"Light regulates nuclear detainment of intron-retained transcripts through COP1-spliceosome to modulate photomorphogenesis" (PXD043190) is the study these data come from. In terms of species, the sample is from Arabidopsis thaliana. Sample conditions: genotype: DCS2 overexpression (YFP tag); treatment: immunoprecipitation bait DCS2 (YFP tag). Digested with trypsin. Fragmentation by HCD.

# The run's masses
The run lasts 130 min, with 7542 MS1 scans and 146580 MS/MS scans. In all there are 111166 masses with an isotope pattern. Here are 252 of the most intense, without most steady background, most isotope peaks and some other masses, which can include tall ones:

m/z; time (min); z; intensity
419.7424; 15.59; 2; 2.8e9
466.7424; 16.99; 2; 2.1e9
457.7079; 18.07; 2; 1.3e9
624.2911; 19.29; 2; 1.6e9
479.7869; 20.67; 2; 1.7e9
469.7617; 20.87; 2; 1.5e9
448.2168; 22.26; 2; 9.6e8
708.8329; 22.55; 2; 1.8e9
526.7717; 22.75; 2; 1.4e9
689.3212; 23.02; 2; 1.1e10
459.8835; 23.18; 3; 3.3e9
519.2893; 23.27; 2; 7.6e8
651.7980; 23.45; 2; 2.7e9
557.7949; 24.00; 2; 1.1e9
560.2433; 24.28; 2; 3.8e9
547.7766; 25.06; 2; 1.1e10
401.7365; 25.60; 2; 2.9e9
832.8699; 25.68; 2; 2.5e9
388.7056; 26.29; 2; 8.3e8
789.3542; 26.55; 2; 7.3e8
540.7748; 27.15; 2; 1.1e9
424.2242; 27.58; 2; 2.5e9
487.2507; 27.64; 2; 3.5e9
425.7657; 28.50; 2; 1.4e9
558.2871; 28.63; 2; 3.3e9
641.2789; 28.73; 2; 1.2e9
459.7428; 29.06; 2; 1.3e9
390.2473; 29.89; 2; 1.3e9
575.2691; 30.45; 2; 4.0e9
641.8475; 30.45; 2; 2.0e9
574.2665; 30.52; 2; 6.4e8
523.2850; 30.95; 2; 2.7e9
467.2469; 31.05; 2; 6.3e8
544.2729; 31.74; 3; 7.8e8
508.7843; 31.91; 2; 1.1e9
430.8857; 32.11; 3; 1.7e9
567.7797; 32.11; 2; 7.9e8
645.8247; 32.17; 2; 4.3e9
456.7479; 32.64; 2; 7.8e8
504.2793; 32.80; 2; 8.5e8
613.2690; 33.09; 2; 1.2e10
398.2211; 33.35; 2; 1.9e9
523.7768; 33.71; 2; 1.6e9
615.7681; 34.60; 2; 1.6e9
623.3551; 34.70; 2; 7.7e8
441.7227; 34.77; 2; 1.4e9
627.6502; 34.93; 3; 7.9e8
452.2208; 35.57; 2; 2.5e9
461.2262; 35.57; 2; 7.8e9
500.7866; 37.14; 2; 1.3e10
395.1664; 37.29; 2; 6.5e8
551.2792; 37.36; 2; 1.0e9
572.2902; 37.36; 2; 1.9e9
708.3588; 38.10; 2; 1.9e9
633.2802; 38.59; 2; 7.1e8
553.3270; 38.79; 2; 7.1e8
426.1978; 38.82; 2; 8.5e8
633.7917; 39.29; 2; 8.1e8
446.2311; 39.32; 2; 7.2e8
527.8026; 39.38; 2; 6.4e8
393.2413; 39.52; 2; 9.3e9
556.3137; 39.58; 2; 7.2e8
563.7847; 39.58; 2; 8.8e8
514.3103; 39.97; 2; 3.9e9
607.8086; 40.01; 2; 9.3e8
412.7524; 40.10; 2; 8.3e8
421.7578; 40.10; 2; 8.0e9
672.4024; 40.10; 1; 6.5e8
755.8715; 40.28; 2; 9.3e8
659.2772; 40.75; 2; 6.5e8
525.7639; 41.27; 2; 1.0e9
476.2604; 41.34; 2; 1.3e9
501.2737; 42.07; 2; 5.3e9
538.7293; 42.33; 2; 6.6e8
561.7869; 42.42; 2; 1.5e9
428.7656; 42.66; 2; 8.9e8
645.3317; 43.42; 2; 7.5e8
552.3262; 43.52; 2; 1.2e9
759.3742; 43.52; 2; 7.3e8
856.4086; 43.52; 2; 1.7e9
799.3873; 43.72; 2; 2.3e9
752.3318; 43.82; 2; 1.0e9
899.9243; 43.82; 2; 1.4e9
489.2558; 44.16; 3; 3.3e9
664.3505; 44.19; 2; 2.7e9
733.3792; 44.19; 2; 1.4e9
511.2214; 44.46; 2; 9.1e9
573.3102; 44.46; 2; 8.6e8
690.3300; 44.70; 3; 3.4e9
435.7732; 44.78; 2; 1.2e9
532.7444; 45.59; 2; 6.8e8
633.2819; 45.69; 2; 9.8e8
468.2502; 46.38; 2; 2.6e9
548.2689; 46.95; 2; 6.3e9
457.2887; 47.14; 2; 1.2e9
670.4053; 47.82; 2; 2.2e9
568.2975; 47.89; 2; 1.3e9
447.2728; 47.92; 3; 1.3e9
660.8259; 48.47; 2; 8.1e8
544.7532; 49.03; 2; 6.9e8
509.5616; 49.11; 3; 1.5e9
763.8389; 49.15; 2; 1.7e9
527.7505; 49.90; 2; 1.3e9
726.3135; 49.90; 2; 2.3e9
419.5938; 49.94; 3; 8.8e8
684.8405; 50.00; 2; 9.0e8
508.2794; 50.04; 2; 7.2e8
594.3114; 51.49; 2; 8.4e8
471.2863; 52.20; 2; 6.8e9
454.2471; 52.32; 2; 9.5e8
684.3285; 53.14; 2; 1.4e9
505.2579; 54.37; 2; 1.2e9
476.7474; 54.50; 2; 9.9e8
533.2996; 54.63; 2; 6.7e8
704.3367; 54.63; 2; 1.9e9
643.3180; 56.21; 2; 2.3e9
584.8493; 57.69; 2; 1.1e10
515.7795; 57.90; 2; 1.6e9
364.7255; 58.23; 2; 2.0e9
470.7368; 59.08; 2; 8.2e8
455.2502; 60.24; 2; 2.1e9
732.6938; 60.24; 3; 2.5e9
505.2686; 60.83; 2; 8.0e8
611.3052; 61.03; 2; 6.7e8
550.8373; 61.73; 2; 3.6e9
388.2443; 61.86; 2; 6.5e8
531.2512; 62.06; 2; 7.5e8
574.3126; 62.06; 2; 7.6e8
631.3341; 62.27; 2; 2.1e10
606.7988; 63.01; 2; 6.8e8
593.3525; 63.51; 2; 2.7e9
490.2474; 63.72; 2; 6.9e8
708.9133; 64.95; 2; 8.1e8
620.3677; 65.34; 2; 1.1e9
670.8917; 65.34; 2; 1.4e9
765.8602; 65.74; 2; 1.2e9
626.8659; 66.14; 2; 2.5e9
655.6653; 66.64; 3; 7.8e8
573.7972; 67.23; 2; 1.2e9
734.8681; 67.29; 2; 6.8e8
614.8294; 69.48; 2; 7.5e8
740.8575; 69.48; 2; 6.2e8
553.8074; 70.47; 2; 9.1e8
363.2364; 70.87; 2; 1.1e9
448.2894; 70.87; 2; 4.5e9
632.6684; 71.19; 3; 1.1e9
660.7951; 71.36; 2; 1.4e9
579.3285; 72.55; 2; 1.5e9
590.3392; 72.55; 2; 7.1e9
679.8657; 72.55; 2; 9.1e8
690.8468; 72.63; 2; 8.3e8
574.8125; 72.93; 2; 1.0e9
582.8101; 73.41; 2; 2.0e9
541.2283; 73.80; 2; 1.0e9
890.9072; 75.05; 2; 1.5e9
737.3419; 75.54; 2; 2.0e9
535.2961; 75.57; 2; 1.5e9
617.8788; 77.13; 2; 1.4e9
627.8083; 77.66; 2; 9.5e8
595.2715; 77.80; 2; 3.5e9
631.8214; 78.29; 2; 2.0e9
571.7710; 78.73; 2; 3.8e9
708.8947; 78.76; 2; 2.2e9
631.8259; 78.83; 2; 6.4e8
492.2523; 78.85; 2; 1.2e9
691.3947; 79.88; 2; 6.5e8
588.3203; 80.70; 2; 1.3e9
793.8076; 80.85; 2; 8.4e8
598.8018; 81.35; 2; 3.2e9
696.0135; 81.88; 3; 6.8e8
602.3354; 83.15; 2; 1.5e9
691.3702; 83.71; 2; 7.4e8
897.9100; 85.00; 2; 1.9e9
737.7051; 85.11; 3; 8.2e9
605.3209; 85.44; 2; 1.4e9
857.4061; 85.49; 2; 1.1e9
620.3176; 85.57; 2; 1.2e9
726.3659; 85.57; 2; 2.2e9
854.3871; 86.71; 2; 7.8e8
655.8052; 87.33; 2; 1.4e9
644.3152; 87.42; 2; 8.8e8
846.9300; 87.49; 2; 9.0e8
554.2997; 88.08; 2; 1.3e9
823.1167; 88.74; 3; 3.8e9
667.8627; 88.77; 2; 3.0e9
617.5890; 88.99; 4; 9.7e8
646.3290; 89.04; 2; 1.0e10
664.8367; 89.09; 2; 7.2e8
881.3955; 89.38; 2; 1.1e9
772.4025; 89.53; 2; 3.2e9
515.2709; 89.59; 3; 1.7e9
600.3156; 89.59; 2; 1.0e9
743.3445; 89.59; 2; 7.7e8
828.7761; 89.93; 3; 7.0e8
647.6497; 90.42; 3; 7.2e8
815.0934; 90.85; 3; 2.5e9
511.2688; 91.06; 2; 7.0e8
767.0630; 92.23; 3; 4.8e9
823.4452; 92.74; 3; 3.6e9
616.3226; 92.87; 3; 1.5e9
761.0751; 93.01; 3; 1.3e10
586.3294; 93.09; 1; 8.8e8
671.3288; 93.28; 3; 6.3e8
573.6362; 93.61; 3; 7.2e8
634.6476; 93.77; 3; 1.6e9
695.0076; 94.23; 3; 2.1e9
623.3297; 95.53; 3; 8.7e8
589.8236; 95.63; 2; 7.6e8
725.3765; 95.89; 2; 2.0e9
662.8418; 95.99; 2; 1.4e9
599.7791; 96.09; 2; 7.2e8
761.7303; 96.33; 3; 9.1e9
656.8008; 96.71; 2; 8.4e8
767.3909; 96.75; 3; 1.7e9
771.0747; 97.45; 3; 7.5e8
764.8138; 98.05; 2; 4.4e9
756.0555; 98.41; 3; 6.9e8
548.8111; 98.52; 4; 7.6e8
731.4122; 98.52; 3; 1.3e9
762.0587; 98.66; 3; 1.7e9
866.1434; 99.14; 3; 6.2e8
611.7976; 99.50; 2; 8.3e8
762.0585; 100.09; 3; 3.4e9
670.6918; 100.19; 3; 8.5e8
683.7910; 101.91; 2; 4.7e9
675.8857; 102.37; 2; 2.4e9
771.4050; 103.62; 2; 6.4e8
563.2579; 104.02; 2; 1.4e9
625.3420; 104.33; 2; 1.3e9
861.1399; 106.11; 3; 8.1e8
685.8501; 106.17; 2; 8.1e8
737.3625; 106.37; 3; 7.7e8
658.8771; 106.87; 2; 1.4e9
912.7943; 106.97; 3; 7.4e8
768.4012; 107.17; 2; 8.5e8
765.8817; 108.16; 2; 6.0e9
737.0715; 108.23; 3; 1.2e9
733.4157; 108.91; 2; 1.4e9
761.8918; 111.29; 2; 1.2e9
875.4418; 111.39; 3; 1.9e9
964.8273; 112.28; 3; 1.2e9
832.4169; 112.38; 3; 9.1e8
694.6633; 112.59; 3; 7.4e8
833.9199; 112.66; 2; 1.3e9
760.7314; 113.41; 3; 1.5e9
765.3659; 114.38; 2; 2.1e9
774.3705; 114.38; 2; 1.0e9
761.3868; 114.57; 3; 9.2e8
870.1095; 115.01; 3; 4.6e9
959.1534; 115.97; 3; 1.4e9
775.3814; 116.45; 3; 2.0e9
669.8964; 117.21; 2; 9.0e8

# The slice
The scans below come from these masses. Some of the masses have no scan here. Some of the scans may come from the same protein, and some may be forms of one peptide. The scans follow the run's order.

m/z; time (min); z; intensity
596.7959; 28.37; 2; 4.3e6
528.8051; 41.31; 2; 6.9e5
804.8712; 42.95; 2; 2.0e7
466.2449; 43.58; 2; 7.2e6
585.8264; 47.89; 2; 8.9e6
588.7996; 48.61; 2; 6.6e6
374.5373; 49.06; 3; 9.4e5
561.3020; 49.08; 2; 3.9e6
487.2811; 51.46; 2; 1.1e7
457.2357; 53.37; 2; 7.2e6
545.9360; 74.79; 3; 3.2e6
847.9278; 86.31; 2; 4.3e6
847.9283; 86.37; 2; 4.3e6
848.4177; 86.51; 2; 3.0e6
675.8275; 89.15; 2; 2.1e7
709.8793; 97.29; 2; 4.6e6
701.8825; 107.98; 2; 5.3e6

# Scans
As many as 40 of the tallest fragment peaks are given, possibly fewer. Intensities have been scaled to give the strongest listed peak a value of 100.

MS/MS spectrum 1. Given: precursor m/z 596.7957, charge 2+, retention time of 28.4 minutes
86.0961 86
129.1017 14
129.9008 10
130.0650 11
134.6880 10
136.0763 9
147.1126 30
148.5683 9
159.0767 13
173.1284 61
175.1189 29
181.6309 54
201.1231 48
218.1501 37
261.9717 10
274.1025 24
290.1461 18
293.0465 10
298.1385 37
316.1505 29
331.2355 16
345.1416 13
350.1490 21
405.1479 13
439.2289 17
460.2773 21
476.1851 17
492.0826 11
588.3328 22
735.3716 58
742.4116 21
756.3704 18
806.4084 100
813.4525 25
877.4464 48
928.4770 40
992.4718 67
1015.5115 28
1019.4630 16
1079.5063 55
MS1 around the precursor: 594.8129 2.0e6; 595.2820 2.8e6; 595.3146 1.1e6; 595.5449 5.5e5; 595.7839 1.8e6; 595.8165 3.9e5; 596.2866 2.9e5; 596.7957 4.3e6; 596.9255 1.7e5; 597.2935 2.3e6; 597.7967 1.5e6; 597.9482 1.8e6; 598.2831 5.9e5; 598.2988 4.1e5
Candidates, best first: {"LSDAAM(ox)QEIAK": 0.99}
From: Serine/threonine protein phosphatase 2A 59 kDa regulatory subunit B' gamma isoform (B'GAMMA, Q8RW96)
Peak identities:
- immonium L/I, 86.0961
- y1-H2O+, 129.1017
- y1+, 147.1126
- a2+, 173.1284
- b2+, 201.1231
- y2+, 218.1501
- internal SDA, 274.1025
- b3-H2O+, 298.1385
- b3+, 316.1505
- y3+, 331.2355
- internal SDAA, 345.1416
- y8++, 439.2289
- y4+, 460.2773
- internal AM(ox)QE, 476.1851
- y5+, 588.3328
- y6+, 735.3716
- y7-CH4SO+, 742.4116
- y7+, 806.4084
- y8-CH4SO+, 813.4525
- y8+, 877.4464
- y9-CH4SO+, 928.4770
- y9+, 992.4718
- y10-CH4SO+, 1015.5115
- y10+, 1079.5063

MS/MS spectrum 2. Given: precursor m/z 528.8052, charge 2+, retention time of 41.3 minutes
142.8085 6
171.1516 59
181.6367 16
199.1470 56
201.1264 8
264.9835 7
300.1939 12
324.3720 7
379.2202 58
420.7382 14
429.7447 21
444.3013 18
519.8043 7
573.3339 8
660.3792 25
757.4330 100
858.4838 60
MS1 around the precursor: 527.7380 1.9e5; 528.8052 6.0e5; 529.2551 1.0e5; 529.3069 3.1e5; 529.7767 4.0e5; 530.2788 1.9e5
Candidates, best first: {"VVTPSEGIVR": 0.99}
From: Anaphase-promoting complex subunit 2 (APC2, Q8H1U5)
Peak identities:
- a2+, 171.1516
- b2+, 199.1470
- internal VT, 201.1264
- b3+, 300.1939
- y7++, 379.2202
- y8-H2O++, 420.7382
- y8++, 429.7447
- y4+, 444.3013
- parent-H2O++, 519.8043
- y6+, 660.3792
- y7+, 757.4330
- y8+, 858.4838

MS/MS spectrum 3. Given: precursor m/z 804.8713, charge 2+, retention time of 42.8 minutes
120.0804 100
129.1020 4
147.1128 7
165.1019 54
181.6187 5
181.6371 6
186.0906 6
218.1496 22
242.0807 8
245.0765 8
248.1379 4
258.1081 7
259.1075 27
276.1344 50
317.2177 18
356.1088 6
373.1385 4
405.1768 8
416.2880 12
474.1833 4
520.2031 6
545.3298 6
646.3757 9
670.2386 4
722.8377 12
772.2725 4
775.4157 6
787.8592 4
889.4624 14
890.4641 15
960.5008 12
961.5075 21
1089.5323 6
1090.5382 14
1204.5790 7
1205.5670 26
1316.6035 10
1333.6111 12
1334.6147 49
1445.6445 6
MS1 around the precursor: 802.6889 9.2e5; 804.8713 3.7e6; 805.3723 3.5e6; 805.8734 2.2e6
Candidates, best first: {"FQEDEANETEVVAK": 0.99}
From: Serine/threonine protein phosphatase 2A 59 kDa regulatory subunit B' gamma isoform (B'GAMMA, Q8RW96)
Peak identities:
- immonium F, 120.0804
- y1-H2O+, 129.1020
- y1+, 147.1128
- y2+, 218.1496
- internal ED, 245.0765
- a2+, 248.1379
- internal QE, 258.1081
- b2-NH3+, 259.1075
- b2+, 276.1344
- y3+, 317.2177
- internal QED, 373.1385
- b3+, 405.1768
- y4+, 416.2880
- internal NETE, 474.1833
- b4+, 520.2031
- y5+, 545.3298
- y6+, 646.3757
- y7+, 775.4157
- y8+, 889.4624
- y8+ iso1, 890.4641
- y9+, 960.5008
- y10+, 1089.5323
- y11+, 1204.5790
- y12+, 1333.6111

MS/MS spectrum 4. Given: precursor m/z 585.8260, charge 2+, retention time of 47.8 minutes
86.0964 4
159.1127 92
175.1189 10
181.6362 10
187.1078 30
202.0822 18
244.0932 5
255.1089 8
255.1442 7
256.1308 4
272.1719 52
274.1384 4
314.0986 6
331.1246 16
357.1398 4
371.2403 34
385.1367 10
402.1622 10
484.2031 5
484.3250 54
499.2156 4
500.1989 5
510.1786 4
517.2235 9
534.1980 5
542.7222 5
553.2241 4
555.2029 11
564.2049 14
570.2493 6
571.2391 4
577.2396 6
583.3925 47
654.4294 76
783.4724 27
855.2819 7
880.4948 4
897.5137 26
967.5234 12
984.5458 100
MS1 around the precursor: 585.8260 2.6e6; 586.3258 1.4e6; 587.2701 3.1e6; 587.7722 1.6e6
Candidates, best first: {"SVSNEAVLVPR": 0.99}
From: Serine/threonine protein phosphatase 2A 59 kDa regulatory subunit B' gamma isoform (B'GAMMA, Q8RW96)
Peak identities:
- immonium L/I, 86.0964
- a2+, 159.1127
- y1+, 175.1189
- b2+, 187.1078
- internal SN, 202.0822
- internal NE, 244.0932
- y2-NH3+, 255.1442
- b3-H2O+, 256.1308
- y2+, 272.1719
- b3+, 274.1384
- internal SNE, 331.1246
- y3+, 371.2403
- internal SNEA, 402.1622
- y4+, 484.3250
- b5-H2O+, 499.2156
- b5-NH3+, 500.1989
- b5+, 517.2235
- b6-H2O+, 570.2493
- b6-NH3+, 571.2391
- y5+, 583.3925
- y6+, 654.4294
- y7+, 783.4724
- y8-NH3+, 880.4948
- y8+, 897.5137
- y9-NH3+, 967.5234
- y9+, 984.5458

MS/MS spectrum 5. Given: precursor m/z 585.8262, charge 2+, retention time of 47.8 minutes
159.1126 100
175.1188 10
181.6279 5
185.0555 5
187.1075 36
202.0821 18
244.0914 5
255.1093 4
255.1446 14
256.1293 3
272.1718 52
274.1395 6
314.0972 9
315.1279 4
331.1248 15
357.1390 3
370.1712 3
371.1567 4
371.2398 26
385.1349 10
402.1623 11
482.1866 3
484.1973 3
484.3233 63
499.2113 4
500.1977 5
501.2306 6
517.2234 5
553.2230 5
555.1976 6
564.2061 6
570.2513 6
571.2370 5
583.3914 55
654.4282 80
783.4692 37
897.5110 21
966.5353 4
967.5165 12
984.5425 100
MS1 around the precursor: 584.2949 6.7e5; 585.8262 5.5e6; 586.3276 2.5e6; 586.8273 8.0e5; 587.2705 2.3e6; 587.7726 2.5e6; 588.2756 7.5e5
Same precursor as scan 4 and at about the same time. Shared peaks include that scan's y2+, y3+, y4+, y5+, y6+, y7+, y8+ and y9+.
Candidates, best first: {"SVSNEAVLVPR": 0.99}
From: Serine/threonine protein phosphatase 2A 59 kDa regulatory subunit B' gamma isoform (B'GAMMA, Q8RW96)
Peak identities:
- a2+, 159.1126
- y1+, 175.1188
- b2+, 187.1075
- internal SN, 202.0821
- internal NE, 244.0914
- y2-NH3+, 255.1446
- b3-H2O+, 256.1293
- y2+, 272.1718
- b3+, 274.1395
- internal NEA, 315.1279
- internal SNE, 331.1248
- b4-H2O+, 370.1712
- b4-NH3+, 371.1567
- y3+, 371.2398
- internal SNEA, 402.1623
- y4+, 484.3233
- b5-H2O+, 499.2113
- b5-NH3+, 500.1977
- b5+, 517.2234
- b6-H2O+, 570.2513
- b6-NH3+, 571.2370
- y5+, 583.3914
- y6+, 654.4282
- y7+, 783.4692
- y8+, 897.5110
- y9-H2O+, 966.5353
- y9-NH3+, 967.5165
- y9+, 984.5425

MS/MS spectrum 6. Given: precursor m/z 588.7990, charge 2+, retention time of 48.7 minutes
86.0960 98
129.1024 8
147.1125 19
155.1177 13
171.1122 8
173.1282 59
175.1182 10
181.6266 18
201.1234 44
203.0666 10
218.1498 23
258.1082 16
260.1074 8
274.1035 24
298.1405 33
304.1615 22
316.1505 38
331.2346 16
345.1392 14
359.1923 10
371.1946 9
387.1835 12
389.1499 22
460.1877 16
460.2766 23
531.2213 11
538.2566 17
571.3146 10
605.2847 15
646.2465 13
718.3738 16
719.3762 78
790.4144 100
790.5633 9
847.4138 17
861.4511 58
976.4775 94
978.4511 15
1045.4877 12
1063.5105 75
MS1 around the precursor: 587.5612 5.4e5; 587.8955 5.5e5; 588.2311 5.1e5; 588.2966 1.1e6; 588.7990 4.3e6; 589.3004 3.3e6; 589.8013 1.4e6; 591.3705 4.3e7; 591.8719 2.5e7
Against scan 1, this peptide measures about 15.99 Da lighter. The peaks in common include that scan's b2+, b3+, y1+, y2+, y3+ and y4+. Moved by the same mass: that scan's y6+ to 719.3762, y7+ to 790.4144, y8+ to 861.4511, y9+ to 976.4775, y10+ to 1063.5105.
Candidates, best first: {"LSDAAMQEIAK": 0.99}
From: Serine/threonine protein phosphatase 2A 59 kDa regulatory subunit B' gamma isoform (B'GAMMA, Q8RW96)
Peak identities:
- immonium L/I, 86.0960
- y1-H2O+, 129.1024
- y1+, 147.1125
- a2+, 173.1282
- b2+, 201.1234
- internal SD, 203.0666
- y2+, 218.1498
- internal QE, 258.1082
- internal MQ, 260.1074
- internal SDA, 274.1035
- b3-H2O+, 298.1405
- b3+, 316.1505
- y3+, 331.2346
- internal SDAA, 345.1392
- a4+, 359.1923
- internal QEI, 371.1946
- b4+, 387.1835
- internal MQE, 389.1499
- internal AMQE, 460.1877
- y4+, 460.2766
- y5-NH3+, 571.3146
- y6+, 719.3762
- y7+, 790.4144
- y8+, 861.4511
- y9+, 976.4775
- y10+, 1063.5105

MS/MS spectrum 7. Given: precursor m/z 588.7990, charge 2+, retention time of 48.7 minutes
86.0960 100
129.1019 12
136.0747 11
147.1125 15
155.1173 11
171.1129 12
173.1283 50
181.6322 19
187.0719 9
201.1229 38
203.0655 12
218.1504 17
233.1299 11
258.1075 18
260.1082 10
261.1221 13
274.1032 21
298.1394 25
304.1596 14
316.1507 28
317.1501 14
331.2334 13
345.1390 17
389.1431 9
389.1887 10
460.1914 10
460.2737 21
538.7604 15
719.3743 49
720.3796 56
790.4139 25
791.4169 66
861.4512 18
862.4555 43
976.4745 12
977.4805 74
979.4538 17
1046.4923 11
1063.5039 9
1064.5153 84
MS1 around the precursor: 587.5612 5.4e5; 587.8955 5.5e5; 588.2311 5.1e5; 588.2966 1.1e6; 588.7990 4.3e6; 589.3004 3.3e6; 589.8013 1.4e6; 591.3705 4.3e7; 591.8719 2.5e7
Same precursor as scan 6 and at about the same time. Shared peaks include that scan's y2+, y3+, y4+, y6+, y7+, y8+, y9+ and y10+.
Candidates, best first: {"LSDAAMQEIAK": 0.99}
From: Serine/threonine protein phosphatase 2A 59 kDa regulatory subunit B' gamma isoform (B'GAMMA, Q8RW96)
Peak identities:
- immonium L/I, 86.0960
- y1-H2O+, 129.1019
- y1+, 147.1125
- a2+, 173.1283
- internal DA, 187.0719
- b2+, 201.1229
- internal SD, 203.0655
- y2+, 218.1504
- internal QE, 258.1075
- internal MQ, 260.1082
- internal SDA, 274.1032
- b3-H2O+, 298.1394
- b3+, 316.1507
- y3+, 331.2334
- internal SDAA, 345.1390
- y4+, 460.2737
- y6+, 719.3743
- y7+, 790.4139
- y8+, 861.4512
- y9+, 976.4745
- y10-NH3+, 1046.4923
- y10+, 1063.5039

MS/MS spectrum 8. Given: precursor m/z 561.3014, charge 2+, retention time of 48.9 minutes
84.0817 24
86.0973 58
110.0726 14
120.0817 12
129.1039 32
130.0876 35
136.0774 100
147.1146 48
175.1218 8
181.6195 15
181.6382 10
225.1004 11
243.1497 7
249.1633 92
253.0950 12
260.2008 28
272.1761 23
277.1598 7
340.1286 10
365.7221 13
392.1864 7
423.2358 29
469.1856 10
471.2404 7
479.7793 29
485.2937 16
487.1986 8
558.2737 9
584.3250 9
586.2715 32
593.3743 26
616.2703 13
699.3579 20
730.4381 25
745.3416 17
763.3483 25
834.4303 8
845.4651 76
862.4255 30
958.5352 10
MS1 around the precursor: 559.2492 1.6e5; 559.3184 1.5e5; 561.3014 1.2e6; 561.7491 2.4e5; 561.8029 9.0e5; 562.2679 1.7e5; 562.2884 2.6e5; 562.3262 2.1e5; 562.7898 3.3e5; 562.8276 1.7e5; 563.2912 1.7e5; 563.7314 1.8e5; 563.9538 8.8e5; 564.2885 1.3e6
Candidates, best first: {"YIDHSFVLK": 0.99}
From: Serine/threonine protein phosphatase 2A 59 kDa regulatory subunit B' gamma isoform (B'GAMMA, Q8RW96) (or a close relative)
Peak identities:
- immonium K-NH3, 84.0817
- immonium L/I, 86.0973
- immonium H, 110.0726
- immonium F, 120.0817
- y1-H2O+, 129.1039
- y1-NH3+, 130.0876
- immonium Y, 136.0774
- y1+, 147.1146
- internal HS, 225.1004
- a2+, 249.1633
- internal DH, 253.0950
- y2+, 260.2008
- b2+, 277.1598
- internal DHS, 340.1286
- y6++, 365.7221
- b3+, 392.1864
- y7++, 423.2358
- internal HSFV, 471.2404
- y8++, 479.7793
- internal DHSF, 487.1986
- y5+, 593.3743
- b5+, 616.2703
- y6+, 730.4381
- b6-H2O+, 745.3416
- b6+, 763.3483
- a7+, 834.4303
- y7+, 845.4651
- b7+, 862.4255
- y8+, 958.5352

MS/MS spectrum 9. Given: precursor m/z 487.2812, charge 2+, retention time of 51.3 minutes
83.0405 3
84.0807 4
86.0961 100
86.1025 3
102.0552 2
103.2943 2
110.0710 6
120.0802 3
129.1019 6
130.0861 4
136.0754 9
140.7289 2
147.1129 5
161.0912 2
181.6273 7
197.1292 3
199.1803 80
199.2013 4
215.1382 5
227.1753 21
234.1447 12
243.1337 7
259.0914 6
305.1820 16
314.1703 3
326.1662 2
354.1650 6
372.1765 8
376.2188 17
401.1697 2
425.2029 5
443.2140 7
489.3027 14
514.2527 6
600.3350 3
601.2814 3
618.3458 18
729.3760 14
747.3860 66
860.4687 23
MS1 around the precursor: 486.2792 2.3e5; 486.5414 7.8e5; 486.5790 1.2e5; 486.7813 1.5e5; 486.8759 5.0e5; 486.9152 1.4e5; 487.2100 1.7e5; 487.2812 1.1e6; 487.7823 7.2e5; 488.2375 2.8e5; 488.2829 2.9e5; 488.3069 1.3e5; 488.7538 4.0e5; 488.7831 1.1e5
Candidates, best first: {"LLEELAASK": 0.99}
From: Serine/threonine protein phosphatase 2A 59 kDa regulatory subunit B' gamma isoform (B'GAMMA, Q8RW96)
Peak identities:
- immonium K-NH3, 84.0807
- immonium L/I, 86.0961
- immonium E, 102.0552
- y1-H2O+, 129.1019
- y1-NH3+, 130.0861
- y1+, 147.1129
- a2+, 199.1803
- internal LE-CO, 215.1382
- b2+, 227.1753
- y2+, 234.1447
- internal LE, 243.1337
- internal EE, 259.0914
- y3+, 305.1820
- internal ELA, 314.1703
- internal LEE-H2O, 354.1650
- internal LEE, 372.1765
- y4+, 376.2188
- internal EELA, 443.2140
- y5+, 489.3027
- y6-H2O+, 600.3350
- y6+, 618.3458
- y7-H2O+, 729.3760
- y7+, 747.3860
- y8+, 860.4687

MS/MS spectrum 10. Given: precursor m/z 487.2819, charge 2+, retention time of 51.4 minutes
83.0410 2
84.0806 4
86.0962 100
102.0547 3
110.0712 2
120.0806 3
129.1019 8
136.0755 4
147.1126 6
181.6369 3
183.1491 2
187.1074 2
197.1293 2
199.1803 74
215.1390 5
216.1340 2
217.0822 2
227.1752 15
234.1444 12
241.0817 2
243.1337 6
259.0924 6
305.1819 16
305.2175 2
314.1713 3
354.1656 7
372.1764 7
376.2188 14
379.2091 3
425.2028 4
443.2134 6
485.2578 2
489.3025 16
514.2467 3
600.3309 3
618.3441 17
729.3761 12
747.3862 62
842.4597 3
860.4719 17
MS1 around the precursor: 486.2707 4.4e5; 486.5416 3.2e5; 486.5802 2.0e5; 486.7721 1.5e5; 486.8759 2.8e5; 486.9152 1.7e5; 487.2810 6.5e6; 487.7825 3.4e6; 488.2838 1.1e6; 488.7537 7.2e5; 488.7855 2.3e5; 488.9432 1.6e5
The same precursor as scan 9 and at about the same time. Shared peaks include that scan's y1+, y2+, y3+, y4+, y5+, y6+, y7+ and y8+.
Candidates, best first: {"LLEELAASK": 0.99}
From: Serine/threonine protein phosphatase 2A 59 kDa regulatory subunit B' gamma isoform (B'GAMMA, Q8RW96)
Peak identities:
- immonium K-NH3, 84.0806
- immonium L/I, 86.0962
- immonium E, 102.0547
- y1-H2O+, 129.1019
- y1+, 147.1126
- a2+, 199.1803
- internal LE-CO, 215.1390
- y2-H2O+, 216.1340
- b2+, 227.1752
- y2+, 234.1444
- internal EE-H2O, 241.0817
- internal LE, 243.1337
- internal EE, 259.0924
- y3+, 305.1819
- internal ELA, 314.1713
- internal LEE-H2O, 354.1656
- internal LEE, 372.1764
- y4+, 376.2188
- internal EELA, 443.2134
- b4+, 485.2578
- y5+, 489.3025
- y6-H2O+, 600.3309
- y6+, 618.3441
- y7-H2O+, 729.3761
- y7+, 747.3862
- y8-H2O+, 842.4597
- y8+, 860.4719

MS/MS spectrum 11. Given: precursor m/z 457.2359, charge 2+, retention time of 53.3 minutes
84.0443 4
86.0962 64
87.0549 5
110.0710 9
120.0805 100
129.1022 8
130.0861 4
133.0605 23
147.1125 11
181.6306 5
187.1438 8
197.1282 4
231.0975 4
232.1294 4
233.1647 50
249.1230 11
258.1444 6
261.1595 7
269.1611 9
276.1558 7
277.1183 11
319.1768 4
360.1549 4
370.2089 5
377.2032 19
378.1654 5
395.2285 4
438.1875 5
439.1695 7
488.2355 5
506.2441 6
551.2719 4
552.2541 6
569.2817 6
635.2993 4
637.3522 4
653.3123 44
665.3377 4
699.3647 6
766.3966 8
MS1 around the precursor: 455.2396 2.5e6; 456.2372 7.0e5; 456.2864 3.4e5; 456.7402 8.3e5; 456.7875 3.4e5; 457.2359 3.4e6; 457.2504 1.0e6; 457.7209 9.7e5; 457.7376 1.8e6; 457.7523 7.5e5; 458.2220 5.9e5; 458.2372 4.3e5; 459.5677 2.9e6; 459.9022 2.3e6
Candidates, best first: {"FIFETEK": 0.99}
From: Serine/threonine protein phosphatase 2A 59 kDa regulatory subunit B' gamma isoform (B'GAMMA, Q8RW96)
Peak identities:
- immonium E-H2O, 84.0443
- immonium L/I, 86.0962
- immonium F, 120.0805
- y1-H2O+, 129.1022
- y1-NH3+, 130.0861
- y1+, 147.1125
- internal ET, 231.0975
- a2+, 233.1647
- internal FE-CO, 249.1230
- y2-H2O+, 258.1444
- b2+, 261.1595
- y2+, 276.1558
- internal FE, 277.1183
- internal FET-H2O, 360.1549
- y3+, 377.2032
- internal FET, 378.1654
- y4-H2O+, 488.2355
- y4+, 506.2441
- y5-H2O+, 635.2993
- y5+, 653.3123
- y6+, 766.3966

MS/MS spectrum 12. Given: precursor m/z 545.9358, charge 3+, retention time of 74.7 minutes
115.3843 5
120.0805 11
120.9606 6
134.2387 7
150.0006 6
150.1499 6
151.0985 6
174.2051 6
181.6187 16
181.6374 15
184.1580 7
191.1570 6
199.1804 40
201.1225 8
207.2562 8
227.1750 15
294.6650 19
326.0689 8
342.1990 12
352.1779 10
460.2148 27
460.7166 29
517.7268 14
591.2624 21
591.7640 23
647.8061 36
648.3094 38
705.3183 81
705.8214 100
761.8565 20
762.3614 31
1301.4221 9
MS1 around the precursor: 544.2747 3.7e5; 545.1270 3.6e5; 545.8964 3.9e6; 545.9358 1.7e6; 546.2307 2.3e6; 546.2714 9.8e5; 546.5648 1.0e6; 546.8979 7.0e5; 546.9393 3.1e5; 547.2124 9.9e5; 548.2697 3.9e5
Candidates, best first: {"LLDLFDSEDQRER": 0.99}
From: Serine/threonine protein phosphatase 2A 59 kDa regulatory subunit B' gamma isoform (B'GAMMA, Q8RW96) (or a close relative)
Peak identities:
- immonium F, 120.0805
- a2+, 199.1804
- b2+, 227.1750
- y4++, 294.6650
- b3+, 342.1990
- y5++, 352.1779
- y7++, 460.2148
- y7++ iso1, 460.7166
- y8++, 517.7268
- y9++, 591.2624
- y9++ iso1, 591.7640
- y10++, 647.8061
- y10++ iso1, 648.3094
- y11++, 705.3183
- y11++ iso1, 705.8214
- y12++, 761.8565
- y12++ iso1, 762.3614

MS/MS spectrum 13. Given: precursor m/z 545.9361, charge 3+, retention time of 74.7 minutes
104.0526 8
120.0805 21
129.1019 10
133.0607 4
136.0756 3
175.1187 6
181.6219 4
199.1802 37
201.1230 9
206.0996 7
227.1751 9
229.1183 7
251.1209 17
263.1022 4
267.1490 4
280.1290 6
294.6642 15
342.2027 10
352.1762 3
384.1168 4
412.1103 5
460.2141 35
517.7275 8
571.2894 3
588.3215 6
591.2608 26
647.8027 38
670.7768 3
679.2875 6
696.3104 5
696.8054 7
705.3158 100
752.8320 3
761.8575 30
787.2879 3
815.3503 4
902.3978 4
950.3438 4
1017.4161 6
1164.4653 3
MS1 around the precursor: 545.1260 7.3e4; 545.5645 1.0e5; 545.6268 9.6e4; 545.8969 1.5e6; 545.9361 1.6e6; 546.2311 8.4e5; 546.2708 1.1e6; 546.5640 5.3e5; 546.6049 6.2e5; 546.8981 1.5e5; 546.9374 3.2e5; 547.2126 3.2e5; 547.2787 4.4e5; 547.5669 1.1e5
Same precursor as scan 12 and at about the same time. Recurring here: that scan's y4++, y5++, y7++, y8++, y9++, y10++, y11++ and y12++.
Candidates, best first: {"LLDLFDSEDQRER": 0.99}
From: Serine/threonine protein phosphatase 2A 59 kDa regulatory subunit B' gamma isoform (B'GAMMA, Q8RW96) (or a close relative)
Peak identities:
- immonium F, 120.0805
- y1+, 175.1187
- a2+, 199.1802
- internal LD-CO, 201.1230
- b2+, 227.1751
- internal LD, 229.1183
- internal FD, 263.1022
- y4++, 294.6642
- b3+, 342.2027
- y5++, 352.1762
- y7++, 460.2141
- y8++, 517.7275
- y4-NH3+, 571.2894
- y4+, 588.3215
- y9++, 591.2608
- y10++, 647.8027
- y11-H2O++, 696.3104
- y11-NH3++, 696.8054
- y11++, 705.3158
- y12++, 761.8575
- y7-NH3+, 902.3978
- y8-NH3+, 1017.4161

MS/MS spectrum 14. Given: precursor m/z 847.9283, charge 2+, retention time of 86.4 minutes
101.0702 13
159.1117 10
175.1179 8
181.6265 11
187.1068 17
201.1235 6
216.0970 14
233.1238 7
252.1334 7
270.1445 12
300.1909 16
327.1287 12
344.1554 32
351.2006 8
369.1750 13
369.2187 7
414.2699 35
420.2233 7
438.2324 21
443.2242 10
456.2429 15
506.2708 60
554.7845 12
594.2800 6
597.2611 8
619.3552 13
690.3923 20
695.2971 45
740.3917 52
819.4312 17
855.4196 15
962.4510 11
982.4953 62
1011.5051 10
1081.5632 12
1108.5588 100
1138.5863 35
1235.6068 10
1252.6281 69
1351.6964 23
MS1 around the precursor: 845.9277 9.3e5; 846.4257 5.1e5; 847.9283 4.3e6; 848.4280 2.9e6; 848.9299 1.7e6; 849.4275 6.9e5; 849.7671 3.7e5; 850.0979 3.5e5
Candidates, best first: {"TNQVNGVYEALPSFR": 0.99}
From: Serine/threonine protein phosphatase 2A 59 kDa regulatory subunit B' gamma isoform (B'GAMMA, Q8RW96)
Peak identities:
- immonium Q, 101.0702
- y1+, 175.1179
- b2+, 216.0970
- b3-NH3+, 327.1287
- b3+, 344.1554
- b4+, 443.2242
- y4+, 506.2708
- b6-NH3+, 597.2611
- y5+, 619.3552
- y6+, 690.3923
- y7+, 819.4312
- y8+, 982.4953
- y9+, 1081.5632
- y10+, 1138.5863
- y11-NH3+, 1235.6068
- y11+, 1252.6281
- y12+, 1351.6964

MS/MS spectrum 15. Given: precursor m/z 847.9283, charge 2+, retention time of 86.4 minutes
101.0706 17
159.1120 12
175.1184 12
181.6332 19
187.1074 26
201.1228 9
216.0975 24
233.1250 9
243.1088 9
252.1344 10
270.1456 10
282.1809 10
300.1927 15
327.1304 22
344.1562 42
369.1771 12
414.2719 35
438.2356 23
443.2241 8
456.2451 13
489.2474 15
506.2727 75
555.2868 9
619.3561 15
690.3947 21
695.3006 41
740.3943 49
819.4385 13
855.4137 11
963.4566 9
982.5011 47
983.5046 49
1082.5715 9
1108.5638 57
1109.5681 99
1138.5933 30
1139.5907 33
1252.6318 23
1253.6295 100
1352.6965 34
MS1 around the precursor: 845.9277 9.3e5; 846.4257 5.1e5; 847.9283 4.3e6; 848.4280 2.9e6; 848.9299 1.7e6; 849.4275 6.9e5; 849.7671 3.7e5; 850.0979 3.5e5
Same precursor as scan 14 and at about the same time. Recurring here: scan 14's y1+, y4+, y5+, y6+, y7+, y8+, y10+ and y11+.
Candidates, best first: {"TNQVNGVYEALPSFR": 0.99}
From: Serine/threonine protein phosphatase 2A 59 kDa regulatory subunit B' gamma isoform (B'GAMMA, Q8RW96)
Peak identities:
- immonium Q, 101.0706
- y1+, 175.1184
- b2+, 216.0975
- internal ALP, 282.1809
- b3-NH3+, 327.1304
- b3+, 344.1562
- b4+, 443.2241
- y4-NH3+, 489.2474
- y4+, 506.2727
- y5+, 619.3561
- y6+, 690.3947
- y7+, 819.4385
- y8+, 982.5011
- y8+ iso1, 983.5046
- y10+, 1138.5933
- y10+ iso1, 1139.5907
- y11+, 1252.6318

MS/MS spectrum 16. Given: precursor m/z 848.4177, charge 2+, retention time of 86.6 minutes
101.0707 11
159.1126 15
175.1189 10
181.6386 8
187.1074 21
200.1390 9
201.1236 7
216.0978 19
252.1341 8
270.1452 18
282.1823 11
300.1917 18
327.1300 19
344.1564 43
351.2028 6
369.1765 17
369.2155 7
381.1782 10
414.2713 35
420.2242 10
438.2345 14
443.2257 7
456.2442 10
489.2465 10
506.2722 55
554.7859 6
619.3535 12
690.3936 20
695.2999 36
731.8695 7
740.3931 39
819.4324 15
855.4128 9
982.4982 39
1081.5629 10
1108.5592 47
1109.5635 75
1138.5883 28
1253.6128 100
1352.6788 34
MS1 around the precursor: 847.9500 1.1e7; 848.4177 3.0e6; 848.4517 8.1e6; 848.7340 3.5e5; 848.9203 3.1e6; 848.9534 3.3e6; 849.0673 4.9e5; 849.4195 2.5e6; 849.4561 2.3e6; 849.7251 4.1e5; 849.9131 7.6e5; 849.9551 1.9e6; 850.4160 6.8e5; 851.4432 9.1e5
Against scan 14, the neutral mass is about 0.98 Da heavier. Recurring here: that scan's y1+, y4+, y5+, y6+, y7+, y8+, y9+ and y10+. Moved by the same mass: scan 14's y11+ to 1253.6128, y12+ to 1352.6788.
Candidates, best first: {"TNQVN(deam)GVYEALPSFR": 0.99}
From: Serine/threonine protein phosphatase 2A 59 kDa regulatory subunit B' gamma isoform (B'GAMMA, Q8RW96)
Peak identities:
- immonium Q, 101.0707
- y1+, 175.1189
- b2+, 216.0978
- internal ALP, 282.1823
- b3-NH3+, 327.1300
- b3+, 344.1564
- internal ALPS, 369.2155
- b4+, 443.2257
- y4-NH3+, 489.2465
- y4+, 506.2722
- y5+, 619.3535
- y6+, 690.3936
- y13-H2O++, 731.8695
- y7+, 819.4324
- y8+, 982.4982
- y9+, 1081.5629
- y10+, 1138.5883
- y11+, 1253.6128
- y12+, 1352.6788

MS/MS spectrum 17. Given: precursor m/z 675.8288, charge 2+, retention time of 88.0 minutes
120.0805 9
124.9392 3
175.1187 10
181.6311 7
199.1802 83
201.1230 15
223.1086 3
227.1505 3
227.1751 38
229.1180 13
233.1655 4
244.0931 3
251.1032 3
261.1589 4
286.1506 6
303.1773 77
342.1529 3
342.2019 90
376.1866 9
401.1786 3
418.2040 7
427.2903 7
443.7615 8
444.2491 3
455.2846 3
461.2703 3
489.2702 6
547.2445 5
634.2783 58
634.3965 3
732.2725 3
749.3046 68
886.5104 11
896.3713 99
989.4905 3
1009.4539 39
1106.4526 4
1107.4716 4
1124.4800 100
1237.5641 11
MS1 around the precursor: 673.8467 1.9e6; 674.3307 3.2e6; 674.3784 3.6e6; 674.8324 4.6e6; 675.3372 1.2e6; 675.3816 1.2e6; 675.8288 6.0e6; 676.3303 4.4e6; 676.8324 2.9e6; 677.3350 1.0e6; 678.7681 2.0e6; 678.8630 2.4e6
Relative to scan 13, this peptide measures about 285.14 Da lighter. Recurring here: that scan's b2+, b3+ and y1+. Shifted by that mass: scan 13's y4+ to 303.1773 (y2+ here).
Candidates, best first: {"LLDLFDSEDQR": 0.99}
From: Serine/threonine protein phosphatase 2A 59 kDa regulatory subunit B' gamma isoform (B'GAMMA, Q8RW96) (or a close relative)
Peak identities:
- immonium F, 120.0805
- y1+, 175.1187
- a2+, 199.1802
- internal LD-CO, 201.1230
- b2+, 227.1751
- internal LD, 229.1180
- internal LF-CO, 233.1655
- internal DQ, 244.0931
- internal LF, 261.1589
- y2-NH3+, 286.1506
- y2+, 303.1773
- b3+, 342.2019
- internal DLF, 376.1866
- y3-NH3+, 401.1786
- y3+, 418.2040
- a4+, 427.2903
- b4+, 455.2846
- internal LDLF, 489.2702
- y4+, 547.2445
- y5+, 634.2783
- y6-NH3+, 732.2725
- y6+, 749.3046
- y7+, 896.3713
- y8+, 1009.4539
- y9+, 1124.4800
- y10+, 1237.5641

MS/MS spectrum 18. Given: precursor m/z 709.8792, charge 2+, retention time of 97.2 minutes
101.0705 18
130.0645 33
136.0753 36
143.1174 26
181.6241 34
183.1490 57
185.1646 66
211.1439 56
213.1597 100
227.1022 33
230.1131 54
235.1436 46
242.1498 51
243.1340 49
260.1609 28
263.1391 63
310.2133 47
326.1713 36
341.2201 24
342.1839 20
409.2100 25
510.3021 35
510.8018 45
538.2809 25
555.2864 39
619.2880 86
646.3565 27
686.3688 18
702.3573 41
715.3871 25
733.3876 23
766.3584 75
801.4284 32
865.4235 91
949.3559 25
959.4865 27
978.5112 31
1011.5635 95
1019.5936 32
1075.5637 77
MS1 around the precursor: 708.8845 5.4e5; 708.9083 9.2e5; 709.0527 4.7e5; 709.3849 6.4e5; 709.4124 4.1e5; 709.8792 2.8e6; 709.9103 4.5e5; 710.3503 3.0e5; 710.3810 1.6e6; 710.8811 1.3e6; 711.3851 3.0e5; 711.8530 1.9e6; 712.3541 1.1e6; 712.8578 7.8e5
Candidates, best first: {"VIMPIVFPAM(ox)ER": 0.99}
From: Serine/threonine protein phosphatase 2A 59 kDa regulatory subunit B' gamma isoform (B'GAMMA, Q8RW96)
Peak identities:
- a2+, 185.1646
- b2+, 213.1597
- internal PIV, 310.2133
- internal IMP, 342.1839
- y9++, 538.2809
- y5-CH4SO+, 555.2864
- y5+, 619.2880
- y6-CH4SO+, 702.3573
- y6+, 766.3584
- y7-CH4SO+, 801.4284
- y7+, 865.4235
- y8+, 978.5112
- y9-CH4SO+, 1011.5635
- y9+, 1075.5637

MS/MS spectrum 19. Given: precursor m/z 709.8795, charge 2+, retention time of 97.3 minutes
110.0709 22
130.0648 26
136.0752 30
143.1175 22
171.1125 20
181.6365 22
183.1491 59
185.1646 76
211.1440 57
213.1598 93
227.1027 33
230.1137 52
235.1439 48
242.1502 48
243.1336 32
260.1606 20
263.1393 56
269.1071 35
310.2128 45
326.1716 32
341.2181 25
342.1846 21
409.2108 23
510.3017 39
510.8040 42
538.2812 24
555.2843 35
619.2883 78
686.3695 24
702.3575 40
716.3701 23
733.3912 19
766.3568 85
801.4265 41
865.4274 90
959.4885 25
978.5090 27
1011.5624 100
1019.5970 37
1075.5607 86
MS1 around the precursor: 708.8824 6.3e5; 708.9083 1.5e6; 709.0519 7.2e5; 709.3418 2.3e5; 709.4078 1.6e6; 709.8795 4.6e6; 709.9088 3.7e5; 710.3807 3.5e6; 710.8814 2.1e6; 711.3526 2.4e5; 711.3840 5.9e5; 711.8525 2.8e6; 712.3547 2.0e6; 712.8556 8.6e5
The same precursor as scan 18 and at about the same time. Recurring here: scan 18's b2+, y5+, y6+, y7+, y8+, y9+ and y9++.
Candidates, best first: {"VIMPIVFPAM(ox)ER": 0.99}
From: Serine/threonine protein phosphatase 2A 59 kDa regulatory subunit B' gamma isoform (B'GAMMA, Q8RW96)
Peak identities:
- a2+, 185.1646
- b2+, 213.1598
- internal PIV, 310.2128
- internal IMP, 342.1846
- y9++, 538.2812
- y5+, 619.2883
- y6-CH4SO+, 702.3575
- y6+, 766.3568
- y7-CH4SO+, 801.4265
- y7+, 865.4274
- y8+, 978.5090
- y9-CH4SO+, 1011.5624
- y9+, 1075.5607

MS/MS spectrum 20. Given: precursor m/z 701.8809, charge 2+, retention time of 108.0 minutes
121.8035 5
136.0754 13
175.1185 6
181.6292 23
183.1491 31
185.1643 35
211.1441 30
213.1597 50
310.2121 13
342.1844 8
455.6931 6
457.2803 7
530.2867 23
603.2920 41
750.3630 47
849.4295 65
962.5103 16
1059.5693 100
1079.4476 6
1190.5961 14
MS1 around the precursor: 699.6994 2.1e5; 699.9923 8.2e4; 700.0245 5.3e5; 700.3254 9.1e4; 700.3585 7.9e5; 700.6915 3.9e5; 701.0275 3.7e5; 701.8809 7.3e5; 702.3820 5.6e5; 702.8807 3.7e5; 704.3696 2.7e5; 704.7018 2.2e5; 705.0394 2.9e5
Compared with scan 18, the neutral mass is about 16.00 Da lighter. The peaks in common include scan 18's b2+. Moved by the same mass: that scan's y5+ to 603.2920, y6+ to 750.3630, y7+ to 849.4295, y8+ to 962.5103, y9+ to 1059.5693.
Candidates, best first: {"VIMPIVFPAMER": 0.99}
From: Serine/threonine protein phosphatase 2A 59 kDa regulatory subunit B' gamma isoform (B'GAMMA, Q8RW96)
Peak identities:
- y1+, 175.1185
- internal PI-CO, 183.1491
- a2+, 185.1643
- internal PI, 211.1441
- b2+, 213.1597
- internal PIV, 310.2121
- internal IMP, 342.1844
- internal PIVF, 457.2803
- y9++, 530.2867
- y5+, 603.2920
- y6+, 750.3630
- y7+, 849.4295
- y8+, 962.5103
- y9+, 1059.5693
- y10+, 1190.5961

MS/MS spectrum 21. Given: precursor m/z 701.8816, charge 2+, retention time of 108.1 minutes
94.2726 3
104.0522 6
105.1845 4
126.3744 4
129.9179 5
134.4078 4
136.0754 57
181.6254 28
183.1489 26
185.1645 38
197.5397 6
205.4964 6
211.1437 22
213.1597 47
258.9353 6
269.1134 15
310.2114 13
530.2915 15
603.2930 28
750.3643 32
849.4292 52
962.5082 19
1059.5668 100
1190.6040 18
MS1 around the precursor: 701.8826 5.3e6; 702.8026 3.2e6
The same precursor as scan 20 and at about the same time. Shared peaks include scan 20's b2+, y5+, y6+, y7+, y8+, y9+, y9++ and y10+.
Candidates, best first: {"VIMPIVFPAMER": 0.99}
From: Serine/threonine protein phosphatase 2A 59 kDa regulatory subunit B' gamma isoform (B'GAMMA, Q8RW96)
Peak identities:
- immonium M, 104.0522
- internal PI-CO, 183.1489
- a2+, 185.1645
- internal PI, 211.1437
- b2+, 213.1597
- internal PIV, 310.2114
- y9++, 530.2915
- y5+, 603.2930
- y6+, 750.3643
- y7+, 849.4292
- y8+, 962.5082
- y9+, 1059.5668
- y10+, 1190.6040

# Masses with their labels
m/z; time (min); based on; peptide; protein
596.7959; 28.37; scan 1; LSDAAM(ox)QEIAK; B'GAMMA
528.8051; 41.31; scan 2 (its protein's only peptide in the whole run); VVTPSEGIVR; APC2 (rests on one peptide)
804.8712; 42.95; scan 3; FQEDEANETEVVAK; B'GAMMA
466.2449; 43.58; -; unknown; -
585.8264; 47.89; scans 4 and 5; SVSNEAVLVPR; B'GAMMA
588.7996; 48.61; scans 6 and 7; LSDAAMQEIAK; B'GAMMA
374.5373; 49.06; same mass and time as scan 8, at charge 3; YIDHSFVLK; B'GAMMA (or a close relative)
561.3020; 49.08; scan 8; YIDHSFVLK; B'GAMMA (or a close relative)
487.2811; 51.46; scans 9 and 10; LLEELAASK; B'GAMMA
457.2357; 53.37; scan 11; FIFETEK; B'GAMMA
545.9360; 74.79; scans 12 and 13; LLDLFDSEDQRER; B'GAMMA (or a close relative)
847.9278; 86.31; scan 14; TNQVNGVYEALPSFR; B'GAMMA
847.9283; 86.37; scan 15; TNQVNGVYEALPSFR; B'GAMMA
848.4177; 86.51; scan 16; TNQVN(deam)GVYEALPSFR; B'GAMMA
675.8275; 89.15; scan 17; LLDLFDSEDQR; B'GAMMA (or a close relative)
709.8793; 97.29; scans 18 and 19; VIMPIVFPAM(ox)ER; B'GAMMA
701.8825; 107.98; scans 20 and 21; VIMPIVFPAMER; B'GAMMA

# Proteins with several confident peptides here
- Scans 1, 3, 4, 5, 6, 7, 8, 9, 10, 11, 12, 13, 14, 15, 16, 17, 18, 19, 20 and 21: 10 peptides of Serine/threonine protein phosphatase 2A 59 kDa regulatory subunit B' gamma isoform (B'GAMMA, Q8RW96). These scans cover residues 72-86, 141-151, 214-235, 267-273, 421-432, 468-481 and 488-507 of its 522 residues. 3 of the peptides could also come from a close relative.